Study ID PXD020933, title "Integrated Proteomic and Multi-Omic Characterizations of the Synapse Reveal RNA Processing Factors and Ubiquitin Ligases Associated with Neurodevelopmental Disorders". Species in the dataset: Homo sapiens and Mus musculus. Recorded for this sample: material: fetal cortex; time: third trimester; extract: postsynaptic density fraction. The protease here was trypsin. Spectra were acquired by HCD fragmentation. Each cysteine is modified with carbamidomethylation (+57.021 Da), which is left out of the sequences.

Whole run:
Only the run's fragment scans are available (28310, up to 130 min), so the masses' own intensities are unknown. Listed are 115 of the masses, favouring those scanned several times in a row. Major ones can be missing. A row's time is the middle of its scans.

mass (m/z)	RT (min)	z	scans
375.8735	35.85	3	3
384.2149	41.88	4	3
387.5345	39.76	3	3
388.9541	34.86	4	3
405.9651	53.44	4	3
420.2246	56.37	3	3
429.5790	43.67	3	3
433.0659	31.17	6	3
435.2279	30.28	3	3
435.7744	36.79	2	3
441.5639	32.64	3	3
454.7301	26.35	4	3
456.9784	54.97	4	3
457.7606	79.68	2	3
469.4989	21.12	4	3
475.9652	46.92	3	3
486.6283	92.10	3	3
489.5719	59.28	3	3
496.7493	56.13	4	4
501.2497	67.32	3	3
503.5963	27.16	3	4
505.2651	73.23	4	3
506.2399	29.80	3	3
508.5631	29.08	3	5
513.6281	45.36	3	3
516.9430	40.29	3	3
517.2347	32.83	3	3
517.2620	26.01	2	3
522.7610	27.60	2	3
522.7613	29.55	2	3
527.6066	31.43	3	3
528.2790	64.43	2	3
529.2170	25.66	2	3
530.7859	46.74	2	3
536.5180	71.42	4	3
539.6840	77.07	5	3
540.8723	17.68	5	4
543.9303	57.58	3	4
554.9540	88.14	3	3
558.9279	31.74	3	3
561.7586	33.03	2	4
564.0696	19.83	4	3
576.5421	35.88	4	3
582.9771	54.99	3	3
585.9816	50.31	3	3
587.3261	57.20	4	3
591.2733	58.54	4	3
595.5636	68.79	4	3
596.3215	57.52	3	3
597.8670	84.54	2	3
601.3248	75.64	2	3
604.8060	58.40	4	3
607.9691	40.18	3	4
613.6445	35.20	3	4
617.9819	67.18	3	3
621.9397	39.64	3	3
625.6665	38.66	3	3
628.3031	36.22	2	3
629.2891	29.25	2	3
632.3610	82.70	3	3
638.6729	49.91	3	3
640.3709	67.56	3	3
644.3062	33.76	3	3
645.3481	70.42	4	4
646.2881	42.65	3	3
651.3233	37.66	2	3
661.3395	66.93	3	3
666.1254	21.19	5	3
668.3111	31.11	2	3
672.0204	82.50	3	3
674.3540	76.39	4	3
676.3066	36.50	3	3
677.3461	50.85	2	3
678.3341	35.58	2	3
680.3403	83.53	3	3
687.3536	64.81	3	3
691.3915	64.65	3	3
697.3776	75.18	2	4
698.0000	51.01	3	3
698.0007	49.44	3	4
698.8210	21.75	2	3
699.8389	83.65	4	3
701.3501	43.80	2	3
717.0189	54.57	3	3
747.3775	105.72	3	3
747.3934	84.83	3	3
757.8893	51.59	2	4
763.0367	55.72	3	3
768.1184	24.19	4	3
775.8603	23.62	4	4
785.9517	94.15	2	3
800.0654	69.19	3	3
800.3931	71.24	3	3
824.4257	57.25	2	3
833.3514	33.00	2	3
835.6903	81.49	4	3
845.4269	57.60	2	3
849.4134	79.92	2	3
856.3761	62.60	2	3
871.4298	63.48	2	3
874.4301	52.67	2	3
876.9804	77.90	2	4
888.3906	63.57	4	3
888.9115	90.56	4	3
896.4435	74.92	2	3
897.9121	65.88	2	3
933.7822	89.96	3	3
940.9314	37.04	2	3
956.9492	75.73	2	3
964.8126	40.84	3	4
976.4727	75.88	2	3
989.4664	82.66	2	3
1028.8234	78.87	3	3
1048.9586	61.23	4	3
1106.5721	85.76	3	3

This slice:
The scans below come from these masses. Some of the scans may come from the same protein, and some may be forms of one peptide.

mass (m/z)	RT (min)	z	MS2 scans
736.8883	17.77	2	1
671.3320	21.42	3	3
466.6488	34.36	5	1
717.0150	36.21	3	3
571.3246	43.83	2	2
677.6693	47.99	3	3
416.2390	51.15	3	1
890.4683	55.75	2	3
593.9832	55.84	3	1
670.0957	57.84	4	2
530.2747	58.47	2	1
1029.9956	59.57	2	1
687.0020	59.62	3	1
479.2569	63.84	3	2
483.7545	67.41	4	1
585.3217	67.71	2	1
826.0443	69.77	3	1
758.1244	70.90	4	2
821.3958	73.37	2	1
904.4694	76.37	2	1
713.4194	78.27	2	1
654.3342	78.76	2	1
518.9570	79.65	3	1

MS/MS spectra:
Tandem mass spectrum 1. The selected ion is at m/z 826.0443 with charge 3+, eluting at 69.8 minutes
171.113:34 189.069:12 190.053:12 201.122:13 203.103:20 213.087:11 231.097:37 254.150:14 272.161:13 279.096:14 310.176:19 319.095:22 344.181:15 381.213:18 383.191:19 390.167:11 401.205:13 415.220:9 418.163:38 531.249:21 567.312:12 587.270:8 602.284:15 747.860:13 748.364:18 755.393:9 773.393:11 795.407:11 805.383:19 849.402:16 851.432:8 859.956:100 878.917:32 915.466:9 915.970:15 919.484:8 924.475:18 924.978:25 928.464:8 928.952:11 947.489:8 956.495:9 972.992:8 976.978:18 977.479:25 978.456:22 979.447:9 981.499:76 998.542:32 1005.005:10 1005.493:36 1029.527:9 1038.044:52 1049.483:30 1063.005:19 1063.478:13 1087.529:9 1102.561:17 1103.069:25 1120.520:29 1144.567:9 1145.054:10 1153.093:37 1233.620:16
Fragment matches: 773.393 = y(9)+, 998.542 = y(11)+, 747.860 = y(15)++, 805.383 = y(16)++, 878.917 = y(17)++, 928.464 = y(18)++, 976.978 = y(19)++, 1005.493 = y(20)++, 1063.005 = y(21)++, 189.069 = b(2)+, 956.495 = y(20)-H3PO4++, 1063.478 = b(21)-H2O++, 254.150 = internal GPV, 748.364 = y(15)++ isotope, 977.479 = y(19)++ isotope
Hits:
#1 GMYDGPVFDLTTT(+79.97)PKGGTPAGSAR, probability 65%
#2 GMYDGPVFDLTT(+79.97)TPKGGTPAGSAR, probability 15%
#3 GMYDGPVFDLT(+79.97)TTPKGGTPAGSAR, probability 10%
Localization is not certain.
Protein: Dihydropyrimidinase-related protein 3 (DPYSL3, Q14195)

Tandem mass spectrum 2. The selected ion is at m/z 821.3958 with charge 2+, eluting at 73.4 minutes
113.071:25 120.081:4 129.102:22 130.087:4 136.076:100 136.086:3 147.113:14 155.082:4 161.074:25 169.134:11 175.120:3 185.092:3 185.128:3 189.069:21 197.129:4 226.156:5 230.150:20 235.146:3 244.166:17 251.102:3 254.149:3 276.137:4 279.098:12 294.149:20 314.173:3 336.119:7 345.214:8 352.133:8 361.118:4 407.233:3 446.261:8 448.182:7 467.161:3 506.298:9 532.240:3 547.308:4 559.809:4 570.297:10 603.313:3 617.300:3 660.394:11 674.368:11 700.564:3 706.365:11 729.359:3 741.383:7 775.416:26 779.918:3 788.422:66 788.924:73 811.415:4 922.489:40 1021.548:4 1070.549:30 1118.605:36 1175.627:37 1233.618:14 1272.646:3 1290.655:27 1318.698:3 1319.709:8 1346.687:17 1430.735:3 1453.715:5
Fragment matches: 147.113 = y(1)+, 244.166 = y(2)+, 345.214 = y(3)+, 446.261 = y(4)+, 547.308 = y(5)+, 660.394 = y(6)+, 775.416 = y(7)+, 922.489 = y(8)+, 1021.548 = y(9)+, 1118.605 = y(10)+, 559.809 = y(10)++, 1175.627 = y(11)+, 1290.655 = y(12)+, 1453.715 = y(13)+, 189.069 = b(2)+, 352.133 = b(3)+, 467.161 = b(4)+, 129.102 = y(1)-H2O+, 130.087 = y(1)-NH3+, 226.156 = y(2)-H2O+, 1272.646 = y(12)-H2O+, 161.074 = a(2)+, 155.082 = internal GP, 169.134 = internal PV-CO, 197.129 = internal PV, 251.102 = internal YD-CO, 254.149 = internal GPV, 279.098 = internal YD, 336.119 = internal YDG, 120.081 = imm F, 136.076 = imm Y
Hits:
#1 GMYDGPVFDLTTTPK, probability 99%
Protein: Dihydropyrimidinase-related protein 3 (DPYSL3, Q14195)

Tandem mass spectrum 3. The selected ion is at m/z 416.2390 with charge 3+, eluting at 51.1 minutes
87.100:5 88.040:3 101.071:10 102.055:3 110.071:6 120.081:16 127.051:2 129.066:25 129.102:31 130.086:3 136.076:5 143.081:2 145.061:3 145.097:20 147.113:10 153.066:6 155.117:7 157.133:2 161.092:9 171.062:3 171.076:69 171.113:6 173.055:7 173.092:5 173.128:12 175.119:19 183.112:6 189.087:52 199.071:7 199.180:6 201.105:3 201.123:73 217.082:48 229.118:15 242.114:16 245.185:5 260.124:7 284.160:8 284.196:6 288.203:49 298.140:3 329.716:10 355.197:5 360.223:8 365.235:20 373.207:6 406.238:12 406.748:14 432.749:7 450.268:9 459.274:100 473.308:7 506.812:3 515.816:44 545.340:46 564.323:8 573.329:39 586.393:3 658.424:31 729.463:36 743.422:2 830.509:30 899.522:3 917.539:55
Fragment matches: 175.119 = y(1)+, 288.203 = y(2)+, 545.340 = y(4)+, 658.424 = y(5)+, 329.716 = y(5)++, 729.463 = y(6)+, 365.235 = y(6)++, 830.509 = y(7)+, 917.539 = y(8)+, 459.274 = y(8)++, 515.816 = y(9)++, 573.329 = y(10)++, 217.082 = b(2)+, 899.522 = y(8)-H2O+, 450.268 = y(8)-H2O++, 506.812 = y(9)-H2O++, 564.323 = y(10)-H2O++, 199.071 = b(2)-H2O+, 189.087 = a(2)+, 145.097 = internal TA-CO, 173.092 = internal TA, 173.128 = internal IS-CO, 183.112 = internal IS-H2O, 201.123 = internal IS, 229.118 = internal DI, 242.114 = internal STA-H2O, 260.124 = internal STA, 373.207 = internal ISTA, 88.040 = imm D, 102.055 = imm E
Hits:
#1 TDISTALKEIR, probability 99%
Protein: Neurofilament medium polypeptide (NEFM, P07197)

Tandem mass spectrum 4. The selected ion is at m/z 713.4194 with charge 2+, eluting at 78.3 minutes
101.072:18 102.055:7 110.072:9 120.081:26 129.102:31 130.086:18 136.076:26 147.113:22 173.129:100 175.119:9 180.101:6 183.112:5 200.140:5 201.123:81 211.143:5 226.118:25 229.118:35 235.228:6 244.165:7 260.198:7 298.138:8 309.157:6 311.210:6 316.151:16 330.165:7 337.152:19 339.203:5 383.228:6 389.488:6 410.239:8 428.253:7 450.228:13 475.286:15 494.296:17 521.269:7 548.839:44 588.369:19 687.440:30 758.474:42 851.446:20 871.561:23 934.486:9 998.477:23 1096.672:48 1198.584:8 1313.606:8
Fragment matches: 147.113 = y(1)+, 260.198 = y(2)+, 475.286 = y(4)+, 588.369 = y(5)+, 687.440 = y(6)+, 758.474 = y(7)+, 871.561 = y(8)+, 1096.672 = y(11)+, 548.839 = y(11)++, 201.123 = b(2)+, 330.165 = b(3)+, 129.102 = y(1)-H2O+, 130.086 = y(1)-NH3+, 183.112 = b(2)-H2O+, 173.129 = a(2)+, 226.118 = internal PGA, 229.118 = internal VE, 339.203 = internal PGAL, 410.239 = internal PGALA, 428.253 = internal VLSQ, 101.072 = imm Q, 102.055 = imm E
Hits:
#1 TVEPGALAVLSQLK, probability 99%
Protein: Immunoglobulin superfamily containing leucine-rich repeat protein 2 (ISLR2, Q6UXK2)

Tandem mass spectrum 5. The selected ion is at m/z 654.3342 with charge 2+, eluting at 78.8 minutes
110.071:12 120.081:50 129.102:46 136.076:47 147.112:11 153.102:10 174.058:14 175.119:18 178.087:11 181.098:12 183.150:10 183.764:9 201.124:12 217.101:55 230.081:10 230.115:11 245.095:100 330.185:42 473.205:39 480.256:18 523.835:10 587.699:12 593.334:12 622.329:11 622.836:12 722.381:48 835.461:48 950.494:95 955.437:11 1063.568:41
Fragment matches: 175.119 = y(1)+, 480.256 = y(4)+, 593.334 = y(5)+, 722.381 = y(6)+, 835.461 = y(7)+, 950.494 = y(8)+, 1063.568 = y(9)+, 174.058 = b(1)+, 245.095 = b(2)+, 473.205 = b(4)+, 181.098 = b(2)-CH4SO+, 217.101 = a(2)+, 330.185 = a(3)+, 136.076 = imm Y
Hits:
#1 (+26.02)-M(+15.99)ALDIEIAAYR, probability 90%
Protein: Neurofilament medium polypeptide (NEFM, P07197) (or a close relative)

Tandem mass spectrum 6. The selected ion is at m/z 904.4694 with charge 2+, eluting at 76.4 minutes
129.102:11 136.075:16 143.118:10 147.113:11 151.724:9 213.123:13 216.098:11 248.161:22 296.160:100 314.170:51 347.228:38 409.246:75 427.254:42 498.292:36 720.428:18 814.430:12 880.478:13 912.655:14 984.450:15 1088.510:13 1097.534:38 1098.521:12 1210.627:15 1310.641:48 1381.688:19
Fragment matches: 147.113 = y(1)+, 248.161 = y(2)+, 347.228 = y(3)+, 720.428 = y(6)+, 1310.641 = y(11)+, 1381.688 = y(12)+, 213.123 = b(2)+, 314.170 = b(3)+, 427.254 = b(4)+, 498.292 = b(5)+, 814.430 = b(8)+, 1088.510 = b(10)+, 129.102 = y(1)-H2O+, 296.160 = b(3)-H2O+, 409.246 = b(4)-H2O+, 216.098 = internal SQ, 136.075 = imm Y
Hits:
#1 (+27.99)-AITIASQTNCPLYVTK, probability 90%
Protein: Dihydropyrimidinase-related protein 3 (DPYSL3, Q14195)

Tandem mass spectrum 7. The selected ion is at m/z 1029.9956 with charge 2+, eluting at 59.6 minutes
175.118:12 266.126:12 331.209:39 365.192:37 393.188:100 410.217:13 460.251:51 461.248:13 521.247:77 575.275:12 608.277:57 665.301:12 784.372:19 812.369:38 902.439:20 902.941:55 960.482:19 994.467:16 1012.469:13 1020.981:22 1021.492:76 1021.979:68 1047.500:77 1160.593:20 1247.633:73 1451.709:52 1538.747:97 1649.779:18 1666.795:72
Fragment matches: 175.118 = y(1)+, 331.209 = y(3)+, 460.251 = y(4)+, 575.275 = y(5)+, 960.482 = y(9)+, 1047.500 = y(10)+, 1160.593 = y(11)+, 1247.633 = y(12)+, 1451.709 = y(14)+, 1538.747 = y(15)+, 1666.795 = y(16)+, 902.439 = y(17)++, 393.188 = b(3)+, 521.247 = b(4)+, 608.277 = b(5)+, 665.301 = b(6)+, 812.369 = b(7)+, 1649.779 = y(16)-NH3+, 994.467 = b(9)-H2O+, 365.192 = a(3)+, 784.372 = a(7)+, 1020.981 = parent-H2O++, 1021.492 = parent-NH3++, 266.126 = internal HQ
Hits:
#1 (+27.99)-NLHQSGFSLSGTQVDEGVR, probability 90%
Protein: Dihydropyrimidinase-related protein 3 (DPYSL3, Q14195)

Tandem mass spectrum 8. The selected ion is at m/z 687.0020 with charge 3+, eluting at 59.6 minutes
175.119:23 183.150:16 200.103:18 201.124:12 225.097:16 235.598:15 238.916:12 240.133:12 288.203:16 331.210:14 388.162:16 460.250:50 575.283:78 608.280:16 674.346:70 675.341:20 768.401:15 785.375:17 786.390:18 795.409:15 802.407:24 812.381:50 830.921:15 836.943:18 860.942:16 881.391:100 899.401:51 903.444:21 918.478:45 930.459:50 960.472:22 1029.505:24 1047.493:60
The same neutral mass as scan 7, at another charge and at about the same time. Recurring here: scan 7's b(5)+, b(7)+, y(1)+, y(3)+, y(4)+, y(5)+, y(9)+ and y(10)+.
Fragment matches: 175.119 = y(1)+, 331.210 = y(3)+, 460.250 = y(4)+, 575.283 = y(5)+, 674.346 = y(6)+, 802.407 = y(7)+, 903.444 = y(8)+, 960.472 = y(9)+, 1047.493 = y(10)+, 608.280 = b(5)+, 812.381 = b(7)+, 899.401 = b(8)+, 785.375 = y(7)-NH3+, 1029.505 = y(10)-H2O+, 881.391 = b(8)-H2O+, 201.124 = internal SL
Hits:
#1 (+27.99)-NLHQSGFSLSGTQVDEGVR, probability 65%
#2 NLHQS(+27.99)GFSLSGTQVDEGVR, probability 15%
#3 another sequence or form, probability 20%
Localization is not certain.
Protein: Dihydropyrimidinase-related protein 3 (DPYSL3, Q14195)

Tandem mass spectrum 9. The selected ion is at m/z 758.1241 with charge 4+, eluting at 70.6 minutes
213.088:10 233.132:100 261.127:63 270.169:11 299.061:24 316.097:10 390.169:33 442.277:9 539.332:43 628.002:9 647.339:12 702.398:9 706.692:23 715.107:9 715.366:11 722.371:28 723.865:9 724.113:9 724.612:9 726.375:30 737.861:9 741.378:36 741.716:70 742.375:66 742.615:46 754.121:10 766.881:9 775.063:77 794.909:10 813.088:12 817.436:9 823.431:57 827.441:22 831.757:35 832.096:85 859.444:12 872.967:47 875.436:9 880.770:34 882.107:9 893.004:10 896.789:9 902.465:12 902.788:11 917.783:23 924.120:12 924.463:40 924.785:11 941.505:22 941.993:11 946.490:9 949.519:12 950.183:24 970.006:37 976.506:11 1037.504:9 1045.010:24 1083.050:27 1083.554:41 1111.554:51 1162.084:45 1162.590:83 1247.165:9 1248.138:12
Fragment matches: 766.881 = y(13)++, 823.431 = y(14)++, 872.967 = y(15)++, 941.505 = y(16)++, 628.002 = y(16)+++, 970.006 = y(17)++, 1083.050 = y(19)++, 722.371 = y(19)+++, 1111.554 = y(20)++, 741.378 = y(20)+++, 1162.084 = y(21)++, 775.063 = y(21)+++, 831.757 = y(23)+++, 880.770 = y(24)+++, 261.127 = b(2)+, 390.169 = b(3)+, 233.132 = a(2)+, 741.716 = y(20)+++ isotope, 832.096 = y(23)+++ isotope, 1083.554 = y(19)++ isotope, 1162.590 = y(21)++ isotope
Hits:
#1 M(+15.99)LEM(+15.99)GITGPEGHVLSRPEELEAEAVFR, probability 90%
Protein: Dihydropyrimidinase-related protein 3 (DPYSL3, Q14195)

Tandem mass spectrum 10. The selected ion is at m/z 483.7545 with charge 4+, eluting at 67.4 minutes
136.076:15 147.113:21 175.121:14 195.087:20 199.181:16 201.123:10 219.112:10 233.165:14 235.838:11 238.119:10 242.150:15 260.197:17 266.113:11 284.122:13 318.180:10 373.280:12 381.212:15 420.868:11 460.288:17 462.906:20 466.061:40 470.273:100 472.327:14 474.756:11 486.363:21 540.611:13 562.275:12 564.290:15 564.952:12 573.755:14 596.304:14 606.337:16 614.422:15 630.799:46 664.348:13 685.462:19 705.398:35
Fragment matches: 175.121 = y(1)+, 470.273 = y(4)+, 664.348 = y(6)+, 562.275 = y(10)++, 630.799 = y(11)++, 420.868 = y(11)+++, 540.611 = y(14)+++, 564.290 = y(15)+++, 242.150 = b(3)+, 318.180 = internal AFV
Hits:
#1 AGLAFVLHCIADGHPTPR, probability 90%
Protein: Immunoglobulin superfamily containing leucine-rich repeat protein 2 (ISLR2, Q6UXK2)

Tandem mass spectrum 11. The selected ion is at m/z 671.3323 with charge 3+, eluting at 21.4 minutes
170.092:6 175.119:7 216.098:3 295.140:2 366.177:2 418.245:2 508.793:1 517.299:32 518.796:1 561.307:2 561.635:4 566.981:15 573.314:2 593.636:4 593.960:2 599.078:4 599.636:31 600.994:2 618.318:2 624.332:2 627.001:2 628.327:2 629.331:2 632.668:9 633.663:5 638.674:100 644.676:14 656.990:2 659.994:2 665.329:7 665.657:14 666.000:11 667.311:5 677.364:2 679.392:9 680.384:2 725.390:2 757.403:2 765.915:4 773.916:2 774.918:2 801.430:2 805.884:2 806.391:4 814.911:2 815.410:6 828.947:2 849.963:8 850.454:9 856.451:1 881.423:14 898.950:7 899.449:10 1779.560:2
Fragment matches: 175.119 = y(1)+, 679.392 = y(6)+, 418.245 = y(7)++, 517.299 = y(9)++, 814.911 = y(15)++, 898.950 = y(17)++, 599.636 = y(17)+++, 216.098 = b(3)+, 667.311 = b(14)++, 508.793 = y(9)-NH3++, 765.915 = y(15)-H3PO4++, 806.391 = y(15)-NH3++, 801.430 = y(16)-H3PO4++, 849.963 = y(17)-H3PO4++, 295.140 = b(4)-H2O+, 366.177 = b(5)-H2O+, 881.423 = b(11)-H3PO4+, 618.318 = b(14)-H3PO4++, 638.674 = parent-H3PO4+++, 665.329 = parent-H2O+++, 665.657 = parent-NH3+++, 899.449 = y(17)++ isotope
Hits:
#1 GGTPAGSARGS(+79.97)PTRPNPPVR, probability 80%
#2 GGTPAGS(+79.97)ARGSPTRPNPPVR, probability 10%
Localization is not certain.
Protein: Dihydropyrimidinase-related protein 3 (DPYSL3, Q14195)

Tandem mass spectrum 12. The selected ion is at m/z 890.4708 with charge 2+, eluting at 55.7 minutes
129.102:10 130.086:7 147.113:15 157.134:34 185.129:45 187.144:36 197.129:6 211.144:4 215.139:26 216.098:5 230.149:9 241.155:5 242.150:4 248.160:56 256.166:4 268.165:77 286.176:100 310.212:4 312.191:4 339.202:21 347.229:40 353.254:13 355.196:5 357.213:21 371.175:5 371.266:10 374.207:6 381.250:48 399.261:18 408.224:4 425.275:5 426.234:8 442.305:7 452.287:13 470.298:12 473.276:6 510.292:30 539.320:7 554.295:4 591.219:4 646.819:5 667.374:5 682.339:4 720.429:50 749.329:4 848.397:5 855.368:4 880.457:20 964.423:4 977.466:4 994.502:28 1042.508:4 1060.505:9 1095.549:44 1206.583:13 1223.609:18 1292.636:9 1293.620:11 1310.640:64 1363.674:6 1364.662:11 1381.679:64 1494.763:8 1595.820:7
Compared with scan 6, the neutral mass is about 28.00 Da lighter. Recurring here: that scan's y(1)+, y(2)+, y(3)+, y(6)+, y(11)+ and y(12)+. Shifted by that mass: that scan's b(2)+ to 185.129, b(3)+ to 286.176, b(4)+ to 399.261, b(5)+ to 470.298, b(10)+ to 1060.505.
Fragment matches: 147.113 = y(1)+, 248.160 = y(2)+, 347.229 = y(3)+, 510.292 = y(4)+, 720.429 = y(6)+, 880.457 = y(7)+, 994.502 = y(8)+, 1095.549 = y(9)+, 1223.609 = y(10)+, 1310.640 = y(11)+, 1381.679 = y(12)+, 1494.763 = y(13)+, 1595.820 = y(14)+, 185.129 = b(2)+, 286.176 = b(3)+, 399.261 = b(4)+, 470.298 = b(5)+, 1060.505 = b(10)+, 129.102 = y(1)-H2O+, 130.086 = y(1)-NH3+, 230.149 = y(2)-H2O+, 1206.583 = y(10)-NH3+, 1292.636 = y(11)-H2O+, 1293.620 = y(11)-NH3+, 646.819 = y(11)-H2O++, 1363.674 = y(12)-H2O+, 1364.662 = y(12)-NH3+, 682.339 = y(12)-H2O++, 268.165 = b(3)-H2O+, 381.250 = b(4)-H2O+, 452.287 = b(5)-H2O+, 539.320 = b(6)-H2O+, 667.374 = b(7)-H2O+, 1042.508 = b(10)-H2O+, 157.134 = a(2)+, 371.266 = a(4)+, 442.305 = a(5)+, 187.144 = internal IT-CO, 197.129 = internal IT-H2O, 211.144 = internal PL, 215.139 = internal IT, 216.098 = internal SQ, 371.175 = internal CPL, 374.207 = internal PLY, 473.276 = internal PLYV
Hits:
#1 AITIASQTNCPLYVTK, probability 99%
Protein: Dihydropyrimidinase-related protein 3 (DPYSL3, Q14195)

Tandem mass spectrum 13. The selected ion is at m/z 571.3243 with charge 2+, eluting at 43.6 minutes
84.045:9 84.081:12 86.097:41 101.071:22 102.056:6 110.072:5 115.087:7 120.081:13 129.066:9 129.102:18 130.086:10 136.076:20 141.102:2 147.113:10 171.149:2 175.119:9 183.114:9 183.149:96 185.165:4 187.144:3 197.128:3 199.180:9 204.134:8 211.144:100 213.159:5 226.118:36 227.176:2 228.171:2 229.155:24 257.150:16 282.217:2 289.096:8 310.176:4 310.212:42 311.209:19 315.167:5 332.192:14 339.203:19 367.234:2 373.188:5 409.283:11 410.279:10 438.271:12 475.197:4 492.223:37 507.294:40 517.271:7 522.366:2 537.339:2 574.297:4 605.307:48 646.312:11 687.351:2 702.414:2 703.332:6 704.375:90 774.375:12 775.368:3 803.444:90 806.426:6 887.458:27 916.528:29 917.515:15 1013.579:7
Fragment matches: 147.113 = y(1)+, 204.134 = y(2)+, 332.192 = y(3)+, 492.223 = y(4)+, 605.307 = y(5)+, 704.375 = y(6)+, 803.444 = y(7)+, 916.528 = y(8)+, 1013.579 = y(9)+, 507.294 = y(9)++, 129.066 = b(2)+, 226.118 = b(3)+, 339.203 = b(4)+, 438.271 = b(5)+, 537.339 = b(6)+, 129.102 = y(1)-H2O+, 130.086 = y(1)-NH3+, 315.167 = y(3)-NH3+, 475.197 = y(4)-NH3+, 687.351 = y(6)-NH3+, 101.071 = a(2)+, 311.209 = a(4)+, 410.279 = a(5)+, 183.149 = internal PL-CO, 185.165 = internal LV-CO, 211.144 = internal PL, 213.159 = internal LV, 289.096 = internal CQ, 310.212 = internal PLV, 373.188 = internal VIC, 409.283 = internal PLVV, 522.366 = internal PLVVI, 84.045 = imm Q-NH3, 84.081 = imm K-NH3, 86.097 = imm L/I
Hits:
#1 GAPLVVICQGK, probability 99%
Protein: Dihydropyrimidinase-related protein 3 (DPYSL3, Q14195)

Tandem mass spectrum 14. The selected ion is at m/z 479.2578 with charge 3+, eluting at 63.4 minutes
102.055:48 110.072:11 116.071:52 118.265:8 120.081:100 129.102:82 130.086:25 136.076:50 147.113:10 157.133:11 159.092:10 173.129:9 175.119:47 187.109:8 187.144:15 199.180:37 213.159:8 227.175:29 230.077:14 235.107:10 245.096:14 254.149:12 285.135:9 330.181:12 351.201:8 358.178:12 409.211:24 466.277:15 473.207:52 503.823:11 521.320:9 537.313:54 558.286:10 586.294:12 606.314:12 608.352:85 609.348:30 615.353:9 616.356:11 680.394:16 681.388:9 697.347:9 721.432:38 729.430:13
Relative to scan 5, this peptide measures about 128.10 Da heavier. The peaks in common include scan 5's b(2)+ and b(4)+. Shifted by that mass: that scan's y(4)+ to 608.352 (y(5)+ here), y(5)+ to 721.432 (y(6)+ here).
Fragment matches: 147.113 = y(1)+, 466.277 = y(3)+, 537.313 = y(4)+, 608.352 = y(5)+, 721.432 = y(6)+, 245.096 = b(2)+, 358.178 = b(3)+, 473.207 = b(4)+, 586.294 = b(5)+, 129.102 = y(1)-H2O+, 130.086 = y(1)-NH3+, 330.181 = a(3)+, 102.055 = imm E, 136.076 = imm Y
Hits:
#1 (+42.01)-MALDIEIAAYRK, probability 90%
Protein: Neurofilament medium polypeptide (NEFM, P07197) (or a close relative)

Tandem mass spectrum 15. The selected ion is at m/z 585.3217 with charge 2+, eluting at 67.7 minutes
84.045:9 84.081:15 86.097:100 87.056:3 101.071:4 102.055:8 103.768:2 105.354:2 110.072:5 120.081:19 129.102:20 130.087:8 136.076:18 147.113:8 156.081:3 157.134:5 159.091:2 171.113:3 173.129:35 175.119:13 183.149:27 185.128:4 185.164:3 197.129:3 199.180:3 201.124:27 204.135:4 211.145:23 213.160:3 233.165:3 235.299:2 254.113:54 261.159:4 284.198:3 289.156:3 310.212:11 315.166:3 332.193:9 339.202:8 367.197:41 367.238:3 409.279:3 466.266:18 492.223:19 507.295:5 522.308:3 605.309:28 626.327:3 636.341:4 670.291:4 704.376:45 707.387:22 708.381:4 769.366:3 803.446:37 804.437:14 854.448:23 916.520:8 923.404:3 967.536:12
Against scan 13, the neutral mass is about 27.99 Da heavier. Shared peaks include that scan's y(1)+, y(2)+, y(3)+, y(4)+, y(5)+, y(6)+, y(7)+ and y(9)++. Shifted by that mass: scan 13's b(3)+ to 254.113, b(4)+ to 367.197, b(5)+ to 466.266.
Fragment matches: 147.113 = y(1)+, 204.135 = y(2)+, 332.193 = y(3)+, 492.223 = y(4)+, 605.309 = y(5)+, 704.376 = y(6)+, 803.446 = y(7)+, 507.295 = y(9)++, 254.113 = b(3)+, 367.197 = b(4)+, 466.266 = b(5)+, 129.102 = y(1)-H2O+, 130.087 = y(1)-NH3+, 315.166 = y(3)-NH3+, 339.202 = a(4)+, 183.149 = internal PL-CO, 185.164 = internal LV-CO, 211.145 = internal PL, 213.160 = internal LV, 310.212 = internal PLV, 409.279 = internal PLVV, 84.045 = imm Q-NH3, 84.081 = imm K-NH3, 86.097 = imm L/I, 101.071 = imm Q
Hits:
#1 (+27.99)-GAPLVVICQGK, probability 90%
Protein: Dihydropyrimidinase-related protein 3 (DPYSL3, Q14195)

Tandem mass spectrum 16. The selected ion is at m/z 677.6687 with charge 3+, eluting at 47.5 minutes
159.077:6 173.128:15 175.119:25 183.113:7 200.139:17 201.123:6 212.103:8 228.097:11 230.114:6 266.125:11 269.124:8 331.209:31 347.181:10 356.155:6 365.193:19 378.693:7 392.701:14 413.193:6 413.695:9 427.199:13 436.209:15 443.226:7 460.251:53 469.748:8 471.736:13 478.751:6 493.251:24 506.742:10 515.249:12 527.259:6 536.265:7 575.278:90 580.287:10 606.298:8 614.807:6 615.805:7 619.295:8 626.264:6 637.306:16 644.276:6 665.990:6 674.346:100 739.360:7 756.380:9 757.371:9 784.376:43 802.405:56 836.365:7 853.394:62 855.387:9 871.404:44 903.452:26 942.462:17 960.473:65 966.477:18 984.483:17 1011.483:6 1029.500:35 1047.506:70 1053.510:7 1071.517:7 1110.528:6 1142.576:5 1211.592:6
Relative to scan 7, the neutral mass is about 27.99 Da lighter. Recurring here: that scan's y(1)+, y(3)+, y(4)+, y(5)+, y(9)+ and y(10)+. Moved by the same mass: that scan's b(3)+ to 365.193, b(4)+ to 493.251, b(5)+ to 580.287, b(6)+ to 637.306, b(7)+ to 784.376.
Fragment matches: 175.119 = y(1)+, 331.209 = y(3)+, 460.251 = y(4)+, 575.278 = y(5)+, 674.346 = y(6)+, 802.405 = y(7)+, 903.452 = y(8)+, 960.473 = y(9)+, 1047.506 = y(10)+, 365.193 = b(3)+, 493.251 = b(4)+, 580.287 = b(5)+, 637.306 = b(6)+, 784.376 = b(7)+, 871.404 = b(8)+, 436.209 = b(8)++, 984.483 = b(9)+, 1071.517 = b(10)+, 536.265 = b(10)++, 443.226 = y(4)-NH3+, 392.701 = y(7)-H2O++, 942.462 = y(9)-H2O+, 471.736 = y(9)-H2O++, 1029.500 = y(10)-H2O+, 515.249 = y(10)-H2O++, 1142.576 = y(11)-H2O+, 615.805 = y(12)-NH3++, 347.181 = b(3)-H2O+, 619.295 = b(6)-H2O+, 853.394 = b(8)-H2O+, 427.199 = b(8)-H2O++, 966.477 = b(9)-H2O+, 1053.510 = b(10)-H2O+, 527.259 = b(10)-H2O++, 1110.528 = b(11)-H2O+, 606.298 = b(12)-H2O++, 200.139 = a(2)+, 756.380 = a(7)+, 159.077 = internal GT, 173.128 = internal SL-CO, 183.113 = internal SL-H2O, 201.123 = internal SL, 212.103 = internal TQ-H2O, 230.114 = internal TQ, 266.125 = internal HQ
Hits:
#1 NLHQSGFSLSGTQVDEGVR, probability 99%
Protein: Dihydropyrimidinase-related protein 3 (DPYSL3, Q14195)

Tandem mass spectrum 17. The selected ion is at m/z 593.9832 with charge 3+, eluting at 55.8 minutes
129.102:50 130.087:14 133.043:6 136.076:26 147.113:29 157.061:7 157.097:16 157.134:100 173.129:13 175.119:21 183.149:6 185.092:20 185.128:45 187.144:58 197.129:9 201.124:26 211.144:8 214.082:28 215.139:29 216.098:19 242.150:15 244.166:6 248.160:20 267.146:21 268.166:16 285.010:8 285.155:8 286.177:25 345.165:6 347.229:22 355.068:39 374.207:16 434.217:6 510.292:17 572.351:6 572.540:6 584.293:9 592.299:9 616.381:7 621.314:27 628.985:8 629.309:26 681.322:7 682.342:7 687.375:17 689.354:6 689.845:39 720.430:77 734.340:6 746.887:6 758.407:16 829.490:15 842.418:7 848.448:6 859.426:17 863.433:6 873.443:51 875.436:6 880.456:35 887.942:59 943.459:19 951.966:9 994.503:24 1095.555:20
Same neutral mass as scan 12, in a different charge state and at about the same time. Recurring here: that scan's y(1)+, y(2)+, y(3)+, y(4)+, y(6)+, y(7)+, y(8)+ and y(9)+.
Fragment matches: 147.113 = y(1)+, 248.160 = y(2)+, 347.229 = y(3)+, 510.292 = y(4)+, 720.430 = y(6)+, 880.456 = y(7)+, 994.503 = y(8)+, 1095.555 = y(9)+, 185.128 = b(2)+, 286.177 = b(3)+, 129.102 = y(1)-H2O+, 130.087 = y(1)-NH3+, 863.433 = y(7)-NH3+, 682.342 = y(12)-H2O++, 268.166 = b(3)-H2O+, 157.134 = a(2)+, 374.207 = internal PLY, 133.043 = imm C(cam), 136.076 = imm Y
Hits:
#1 AITIASQTNCPLYVTK, probability 99%
Protein: Dihydropyrimidinase-related protein 3 (DPYSL3, Q14195)

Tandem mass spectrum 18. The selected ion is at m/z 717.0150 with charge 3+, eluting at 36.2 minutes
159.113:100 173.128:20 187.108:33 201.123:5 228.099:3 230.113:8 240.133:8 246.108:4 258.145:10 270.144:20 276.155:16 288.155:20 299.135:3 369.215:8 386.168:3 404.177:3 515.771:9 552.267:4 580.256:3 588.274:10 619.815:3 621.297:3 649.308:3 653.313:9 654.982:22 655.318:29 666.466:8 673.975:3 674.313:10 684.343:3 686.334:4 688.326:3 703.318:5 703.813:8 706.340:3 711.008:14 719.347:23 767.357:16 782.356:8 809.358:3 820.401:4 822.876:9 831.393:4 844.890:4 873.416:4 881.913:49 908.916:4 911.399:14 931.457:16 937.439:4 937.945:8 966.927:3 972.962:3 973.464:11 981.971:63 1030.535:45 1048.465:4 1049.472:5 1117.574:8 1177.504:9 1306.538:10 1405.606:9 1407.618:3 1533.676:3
Fragment matches: 276.155 = y(2)+, 552.267 = y(4)+, 653.313 = y(5)+, 782.356 = y(6)+, 911.399 = y(7)+, 1048.465 = y(8)+, 1177.504 = y(9)+, 1306.538 = y(10)+, 1405.606 = y(11)+, 703.318 = y(11)++, 767.357 = y(12)++, 831.393 = y(13)++, 881.913 = y(14)++, 931.457 = y(15)++, 621.297 = y(15)+++, 981.971 = y(16)++, 654.982 = y(16)+++, 187.108 = b(2)+, 288.155 = b(3)+, 619.815 = b(11)++, 684.343 = b(12)++, 937.439 = b(16)++, 258.145 = y(2)-H2O+, 580.256 = y(9)-H2O++, 822.876 = y(13)-NH3++, 972.962 = y(16)-H2O++, 973.464 = y(16)-NH3++, 270.144 = b(3)-H2O+, 369.215 = b(4)-H2O+, 159.113 = a(2)+, 711.008 = parent-H2O+++, 173.128 = internal VT-CO, 201.123 = internal VT, 230.113 = internal TQ, 655.318 = y(16)+++ isotope, 703.813 = y(11)++ isotope, 937.945 = b(16)++ isotope, 1049.472 = y(8)+ isotope
Hits:
#1 SVTVTQKVEEHEETFEEK, probability 99%
Protein: Neurofilament medium polypeptide (NEFM, P07197)

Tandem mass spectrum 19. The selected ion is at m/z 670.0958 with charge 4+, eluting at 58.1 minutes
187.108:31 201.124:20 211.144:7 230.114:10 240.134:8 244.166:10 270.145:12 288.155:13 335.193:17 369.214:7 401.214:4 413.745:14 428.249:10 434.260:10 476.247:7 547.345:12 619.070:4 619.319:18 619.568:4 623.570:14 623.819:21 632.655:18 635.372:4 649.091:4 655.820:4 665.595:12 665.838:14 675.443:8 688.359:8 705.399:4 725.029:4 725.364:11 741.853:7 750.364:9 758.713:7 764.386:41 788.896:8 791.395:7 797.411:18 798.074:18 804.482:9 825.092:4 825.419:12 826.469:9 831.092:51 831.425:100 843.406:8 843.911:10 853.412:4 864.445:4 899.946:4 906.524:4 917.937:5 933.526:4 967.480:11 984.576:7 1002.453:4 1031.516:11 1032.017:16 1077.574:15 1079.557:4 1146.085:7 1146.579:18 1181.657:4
Against scan 18, the neutral mass is about 528.33 Da heavier. The peaks in common include that scan's b(2)+ and b(3)+. Shifted by that mass, divided by the ion's charge: scan 18's y(2)+ to 804.482 (y(7)+ here), y(11)++ to 967.480 (y(16)++ here), y(12)++ to 1031.516 (y(17)++ here), y(14)++ to 1146.085 (y(19)++ here), y(15)+++ to 797.411 (y(20)+++ here).
Fragment matches: 335.193 = y(3)+, 434.260 = y(4)+, 547.345 = y(5)+, 675.443 = y(6)+, 804.482 = y(7)+, 933.526 = y(8)+, 788.896 = y(13)++, 853.412 = y(14)++, 917.937 = y(15)++, 967.480 = y(16)++, 1031.516 = y(17)++, 1146.085 = y(19)++, 764.386 = y(19)+++, 797.411 = y(20)+++, 831.092 = y(21)+++, 623.570 = y(21)++++, 187.108 = b(2)+, 288.155 = b(3)+, 270.145 = b(3)-H2O+, 369.214 = b(4)-H2O+, 826.469 = b(8)-NH3+, 665.595 = parent-H2O++++, 665.838 = parent-NH3++++, 201.124 = internal VT, 230.114 = internal TQ, 623.819 = y(21)++++ isotope, 831.425 = y(21)+++ isotope, 1032.017 = y(17)++ isotope, 1146.579 = y(19)++ isotope
Hits:
#1 SVTVTQKVEEHEETFEEKLVSTK, probability 99%
Protein: Neurofilament medium polypeptide (NEFM, P07197)

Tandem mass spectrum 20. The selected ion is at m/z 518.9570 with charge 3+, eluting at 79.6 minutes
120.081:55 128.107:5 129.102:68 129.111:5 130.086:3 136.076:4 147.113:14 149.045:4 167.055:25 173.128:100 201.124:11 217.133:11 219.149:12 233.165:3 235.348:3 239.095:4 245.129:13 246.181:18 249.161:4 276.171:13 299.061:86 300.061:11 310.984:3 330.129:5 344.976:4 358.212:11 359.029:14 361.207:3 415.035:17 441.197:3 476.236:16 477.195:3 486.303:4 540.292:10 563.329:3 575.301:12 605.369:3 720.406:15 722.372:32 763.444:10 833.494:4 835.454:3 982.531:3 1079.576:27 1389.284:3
Fragment matches: 147.113 = y(1)+, 246.181 = y(2)+, 361.207 = y(3)+, 476.236 = y(4)+, 575.301 = y(5)+, 722.372 = y(6)+, 835.454 = y(7)+, 982.531 = y(8)+, 1079.576 = y(9)+, 540.292 = y(9)++, 201.124 = b(2)+, 720.406 = b(6)+, 833.494 = b(7)+, 129.102 = y(1)-H2O+, 130.086 = y(1)-NH3+, 173.128 = a(2)+, 217.133 = internal PF-CO, 245.129 = internal PF, 276.171 = internal FK, 330.129 = internal VDD, 358.212 = internal PFI, 477.195 = internal FVDD, 120.081 = imm F
Hits:
#1 SIFKPFIFVDDVK, probability 99%
Protein: Secernin-1 (SCRN1, Q12765)

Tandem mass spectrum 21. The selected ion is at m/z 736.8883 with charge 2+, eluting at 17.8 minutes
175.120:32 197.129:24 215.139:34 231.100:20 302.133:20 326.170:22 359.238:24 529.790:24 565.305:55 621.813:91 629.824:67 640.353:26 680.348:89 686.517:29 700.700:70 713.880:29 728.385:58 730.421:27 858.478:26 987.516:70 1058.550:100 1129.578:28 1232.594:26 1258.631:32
Fragment matches: 175.120 = y(1)+, 359.238 = y(3)+, 730.421 = y(6)+, 858.478 = y(7)+, 987.516 = y(8)+, 1058.550 = y(9)+, 529.790 = y(9)++, 1129.578 = y(10)+, 565.305 = y(10)++, 1258.631 = y(11)+, 629.824 = y(11)++, 680.348 = y(12)++, 215.139 = b(2)+, 197.129 = b(2)-H2O+, 326.170 = b(3)-H2O+, 728.385 = parent-NH3++, 231.100 = internal TE, 302.133 = internal TEA
Hits:
#1 LTEAAEQNKEAIR, probability 99%
Protein: Neurofilament medium polypeptide (NEFM, P07197)

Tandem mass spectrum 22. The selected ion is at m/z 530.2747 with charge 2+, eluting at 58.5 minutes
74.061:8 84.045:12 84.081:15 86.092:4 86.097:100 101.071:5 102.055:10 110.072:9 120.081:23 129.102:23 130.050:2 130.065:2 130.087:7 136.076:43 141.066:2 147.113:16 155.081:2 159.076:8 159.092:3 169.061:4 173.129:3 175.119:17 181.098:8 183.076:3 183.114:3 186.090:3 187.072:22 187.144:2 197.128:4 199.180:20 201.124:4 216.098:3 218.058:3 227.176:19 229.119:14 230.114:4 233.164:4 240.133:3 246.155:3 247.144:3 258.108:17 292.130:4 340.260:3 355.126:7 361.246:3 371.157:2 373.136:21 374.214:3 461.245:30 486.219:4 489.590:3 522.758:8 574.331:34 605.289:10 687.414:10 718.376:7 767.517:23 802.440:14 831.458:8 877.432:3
Fragment matches: 175.119 = y(1)+, 246.155 = y(2)+, 374.214 = y(3)+, 461.245 = y(4)+, 574.331 = y(5)+, 687.414 = y(6)+, 802.440 = y(7)+, 187.072 = b(2)+, 258.108 = b(3)+, 373.136 = b(4)+, 486.219 = b(5)+, 169.061 = b(2)-H2O+, 355.126 = b(4)-H2O+, 159.076 = a(2)+, 230.114 = a(3)+, 173.129 = internal IS-CO, 183.114 = internal IS-H2O, 199.180 = internal LI-CO, 201.124 = internal IS, 216.098 = internal SQ, 227.176 = internal LI, 229.119 = internal DL, 84.045 = imm Q-NH3, 86.097 = imm L/I, 101.071 = imm Q
Hits:
#1 (+27.99)-SAADLISQAR, probability 70%
#2 S(+27.99)AADLISQAR, probability 20%
Localization is not certain.
Protein: Dihydropyrimidinase-related protein 3 (DPYSL3, Q14195)

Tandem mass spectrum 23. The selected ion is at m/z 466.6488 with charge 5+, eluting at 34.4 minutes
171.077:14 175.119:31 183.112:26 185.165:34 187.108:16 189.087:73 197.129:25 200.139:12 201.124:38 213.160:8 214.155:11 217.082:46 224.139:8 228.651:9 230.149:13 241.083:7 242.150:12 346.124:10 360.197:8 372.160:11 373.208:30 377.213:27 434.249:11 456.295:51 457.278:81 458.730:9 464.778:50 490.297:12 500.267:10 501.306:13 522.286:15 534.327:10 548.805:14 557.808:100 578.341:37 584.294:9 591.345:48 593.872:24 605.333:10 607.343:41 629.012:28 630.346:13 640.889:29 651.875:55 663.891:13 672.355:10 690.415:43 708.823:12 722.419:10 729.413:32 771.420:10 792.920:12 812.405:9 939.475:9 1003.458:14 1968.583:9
Fragment matches: 373.208 = y(3)+, 187.108 = y(3)++, 501.306 = y(4)+, 630.346 = y(5)+, 729.413 = y(6)+, 464.778 = y(8)++, 522.286 = y(9)++, 557.808 = y(10)++, 607.343 = y(11)++, 663.891 = y(12)++, 792.920 = y(14)++, 605.333 = y(16)+++, 629.012 = y(17)+++, 217.082 = b(2)+, 346.124 = b(3)+, 1003.458 = b(9)+, 242.150 = y(4)-H2O++, 548.805 = y(10)-H2O++, 189.087 = a(2)+, 185.165 = internal LV-CO, 200.139 = internal AK, 213.160 = internal LV, 230.149 = internal TK
Hits:
#1 SEEVATKEELVADAKVEKPEK, probability 99%
Protein: Neurofilament medium polypeptide (NEFM, P07197)

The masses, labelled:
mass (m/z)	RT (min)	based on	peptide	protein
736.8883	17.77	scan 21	LTEAAEQNKEAIR	NEFM
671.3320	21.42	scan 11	GGTPAGSARGS(+79.97)PTRPNPPVR (site uncertain)	DPYSL3
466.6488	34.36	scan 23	SEEVATKEELVADAKVEKPEK	NEFM
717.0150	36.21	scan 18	SVTVTQKVEEHEETFEEK	NEFM
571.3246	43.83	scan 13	GAPLVVICQGK	DPYSL3
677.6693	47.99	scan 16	NLHQSGFSLSGTQVDEGVR	DPYSL3
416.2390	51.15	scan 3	TDISTALKEIR	NEFM
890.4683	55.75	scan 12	AITIASQTNCPLYVTK	DPYSL3
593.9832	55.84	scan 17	AITIASQTNCPLYVTK	DPYSL3
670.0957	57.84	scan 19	SVTVTQKVEEHEETFEEKLVSTK	NEFM
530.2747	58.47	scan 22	(+27.99)-SAADLISQAR (site uncertain)	DPYSL3
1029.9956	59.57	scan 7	(+27.99)-NLHQSGFSLSGTQVDEGVR	DPYSL3
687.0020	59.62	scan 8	(+27.99)-NLHQSGFSLSGTQVDEGVR (site uncertain)	DPYSL3
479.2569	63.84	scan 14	(+42.01)-MALDIEIAAYRK	NEFM (or a close relative)
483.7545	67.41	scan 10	AGLAFVLHCIADGHPTPR	ISLR2
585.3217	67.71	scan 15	(+27.99)-GAPLVVICQGK	DPYSL3
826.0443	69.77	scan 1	GMYDGPVFDLTTT(+79.97)PKGGTPAGSAR (site uncertain)	DPYSL3
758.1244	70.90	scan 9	M(+15.99)LEM(+15.99)GITGPEGHVLSRPEELEAEAVFR	DPYSL3
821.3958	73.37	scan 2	GMYDGPVFDLTTTPK	DPYSL3
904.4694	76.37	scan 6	(+27.99)-AITIASQTNCPLYVTK	DPYSL3
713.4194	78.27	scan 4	TVEPGALAVLSQLK	ISLR2
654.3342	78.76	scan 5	(+26.02)-M(+15.99)ALDIEIAAYR	NEFM (or a close relative)
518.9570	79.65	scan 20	SIFKPFIFVDDVK	SCRN1

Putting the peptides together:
- Scans 1, 2, 6, 7, 8, 9, 11, 12, 13, 15, 16, 17 and 22: 8 peptides of Dihydropyrimidinase-related protein 3 (DPYSL3, Q14195). These scans cover residues 212-254, 259-268, 441-451 and 497-550 of its 570 residues.
- Scans 3, 5, 14, 18, 19, 21 and 23: 7 peptides of Neurofilament medium polypeptide (NEFM, P07197). These scans cover residues 264-274, 299-311, 392-403, 592-612 and 876-898 of its 916 residues. 2 of the peptides could also come from a close relative.
- Scans 4 and 10: 2 peptides of Immunoglobulin superfamily containing leucine-rich repeat protein 2 (ISLR2, Q6UXK2). These scans cover residues 89-102 and 252-269 of its 745 residues.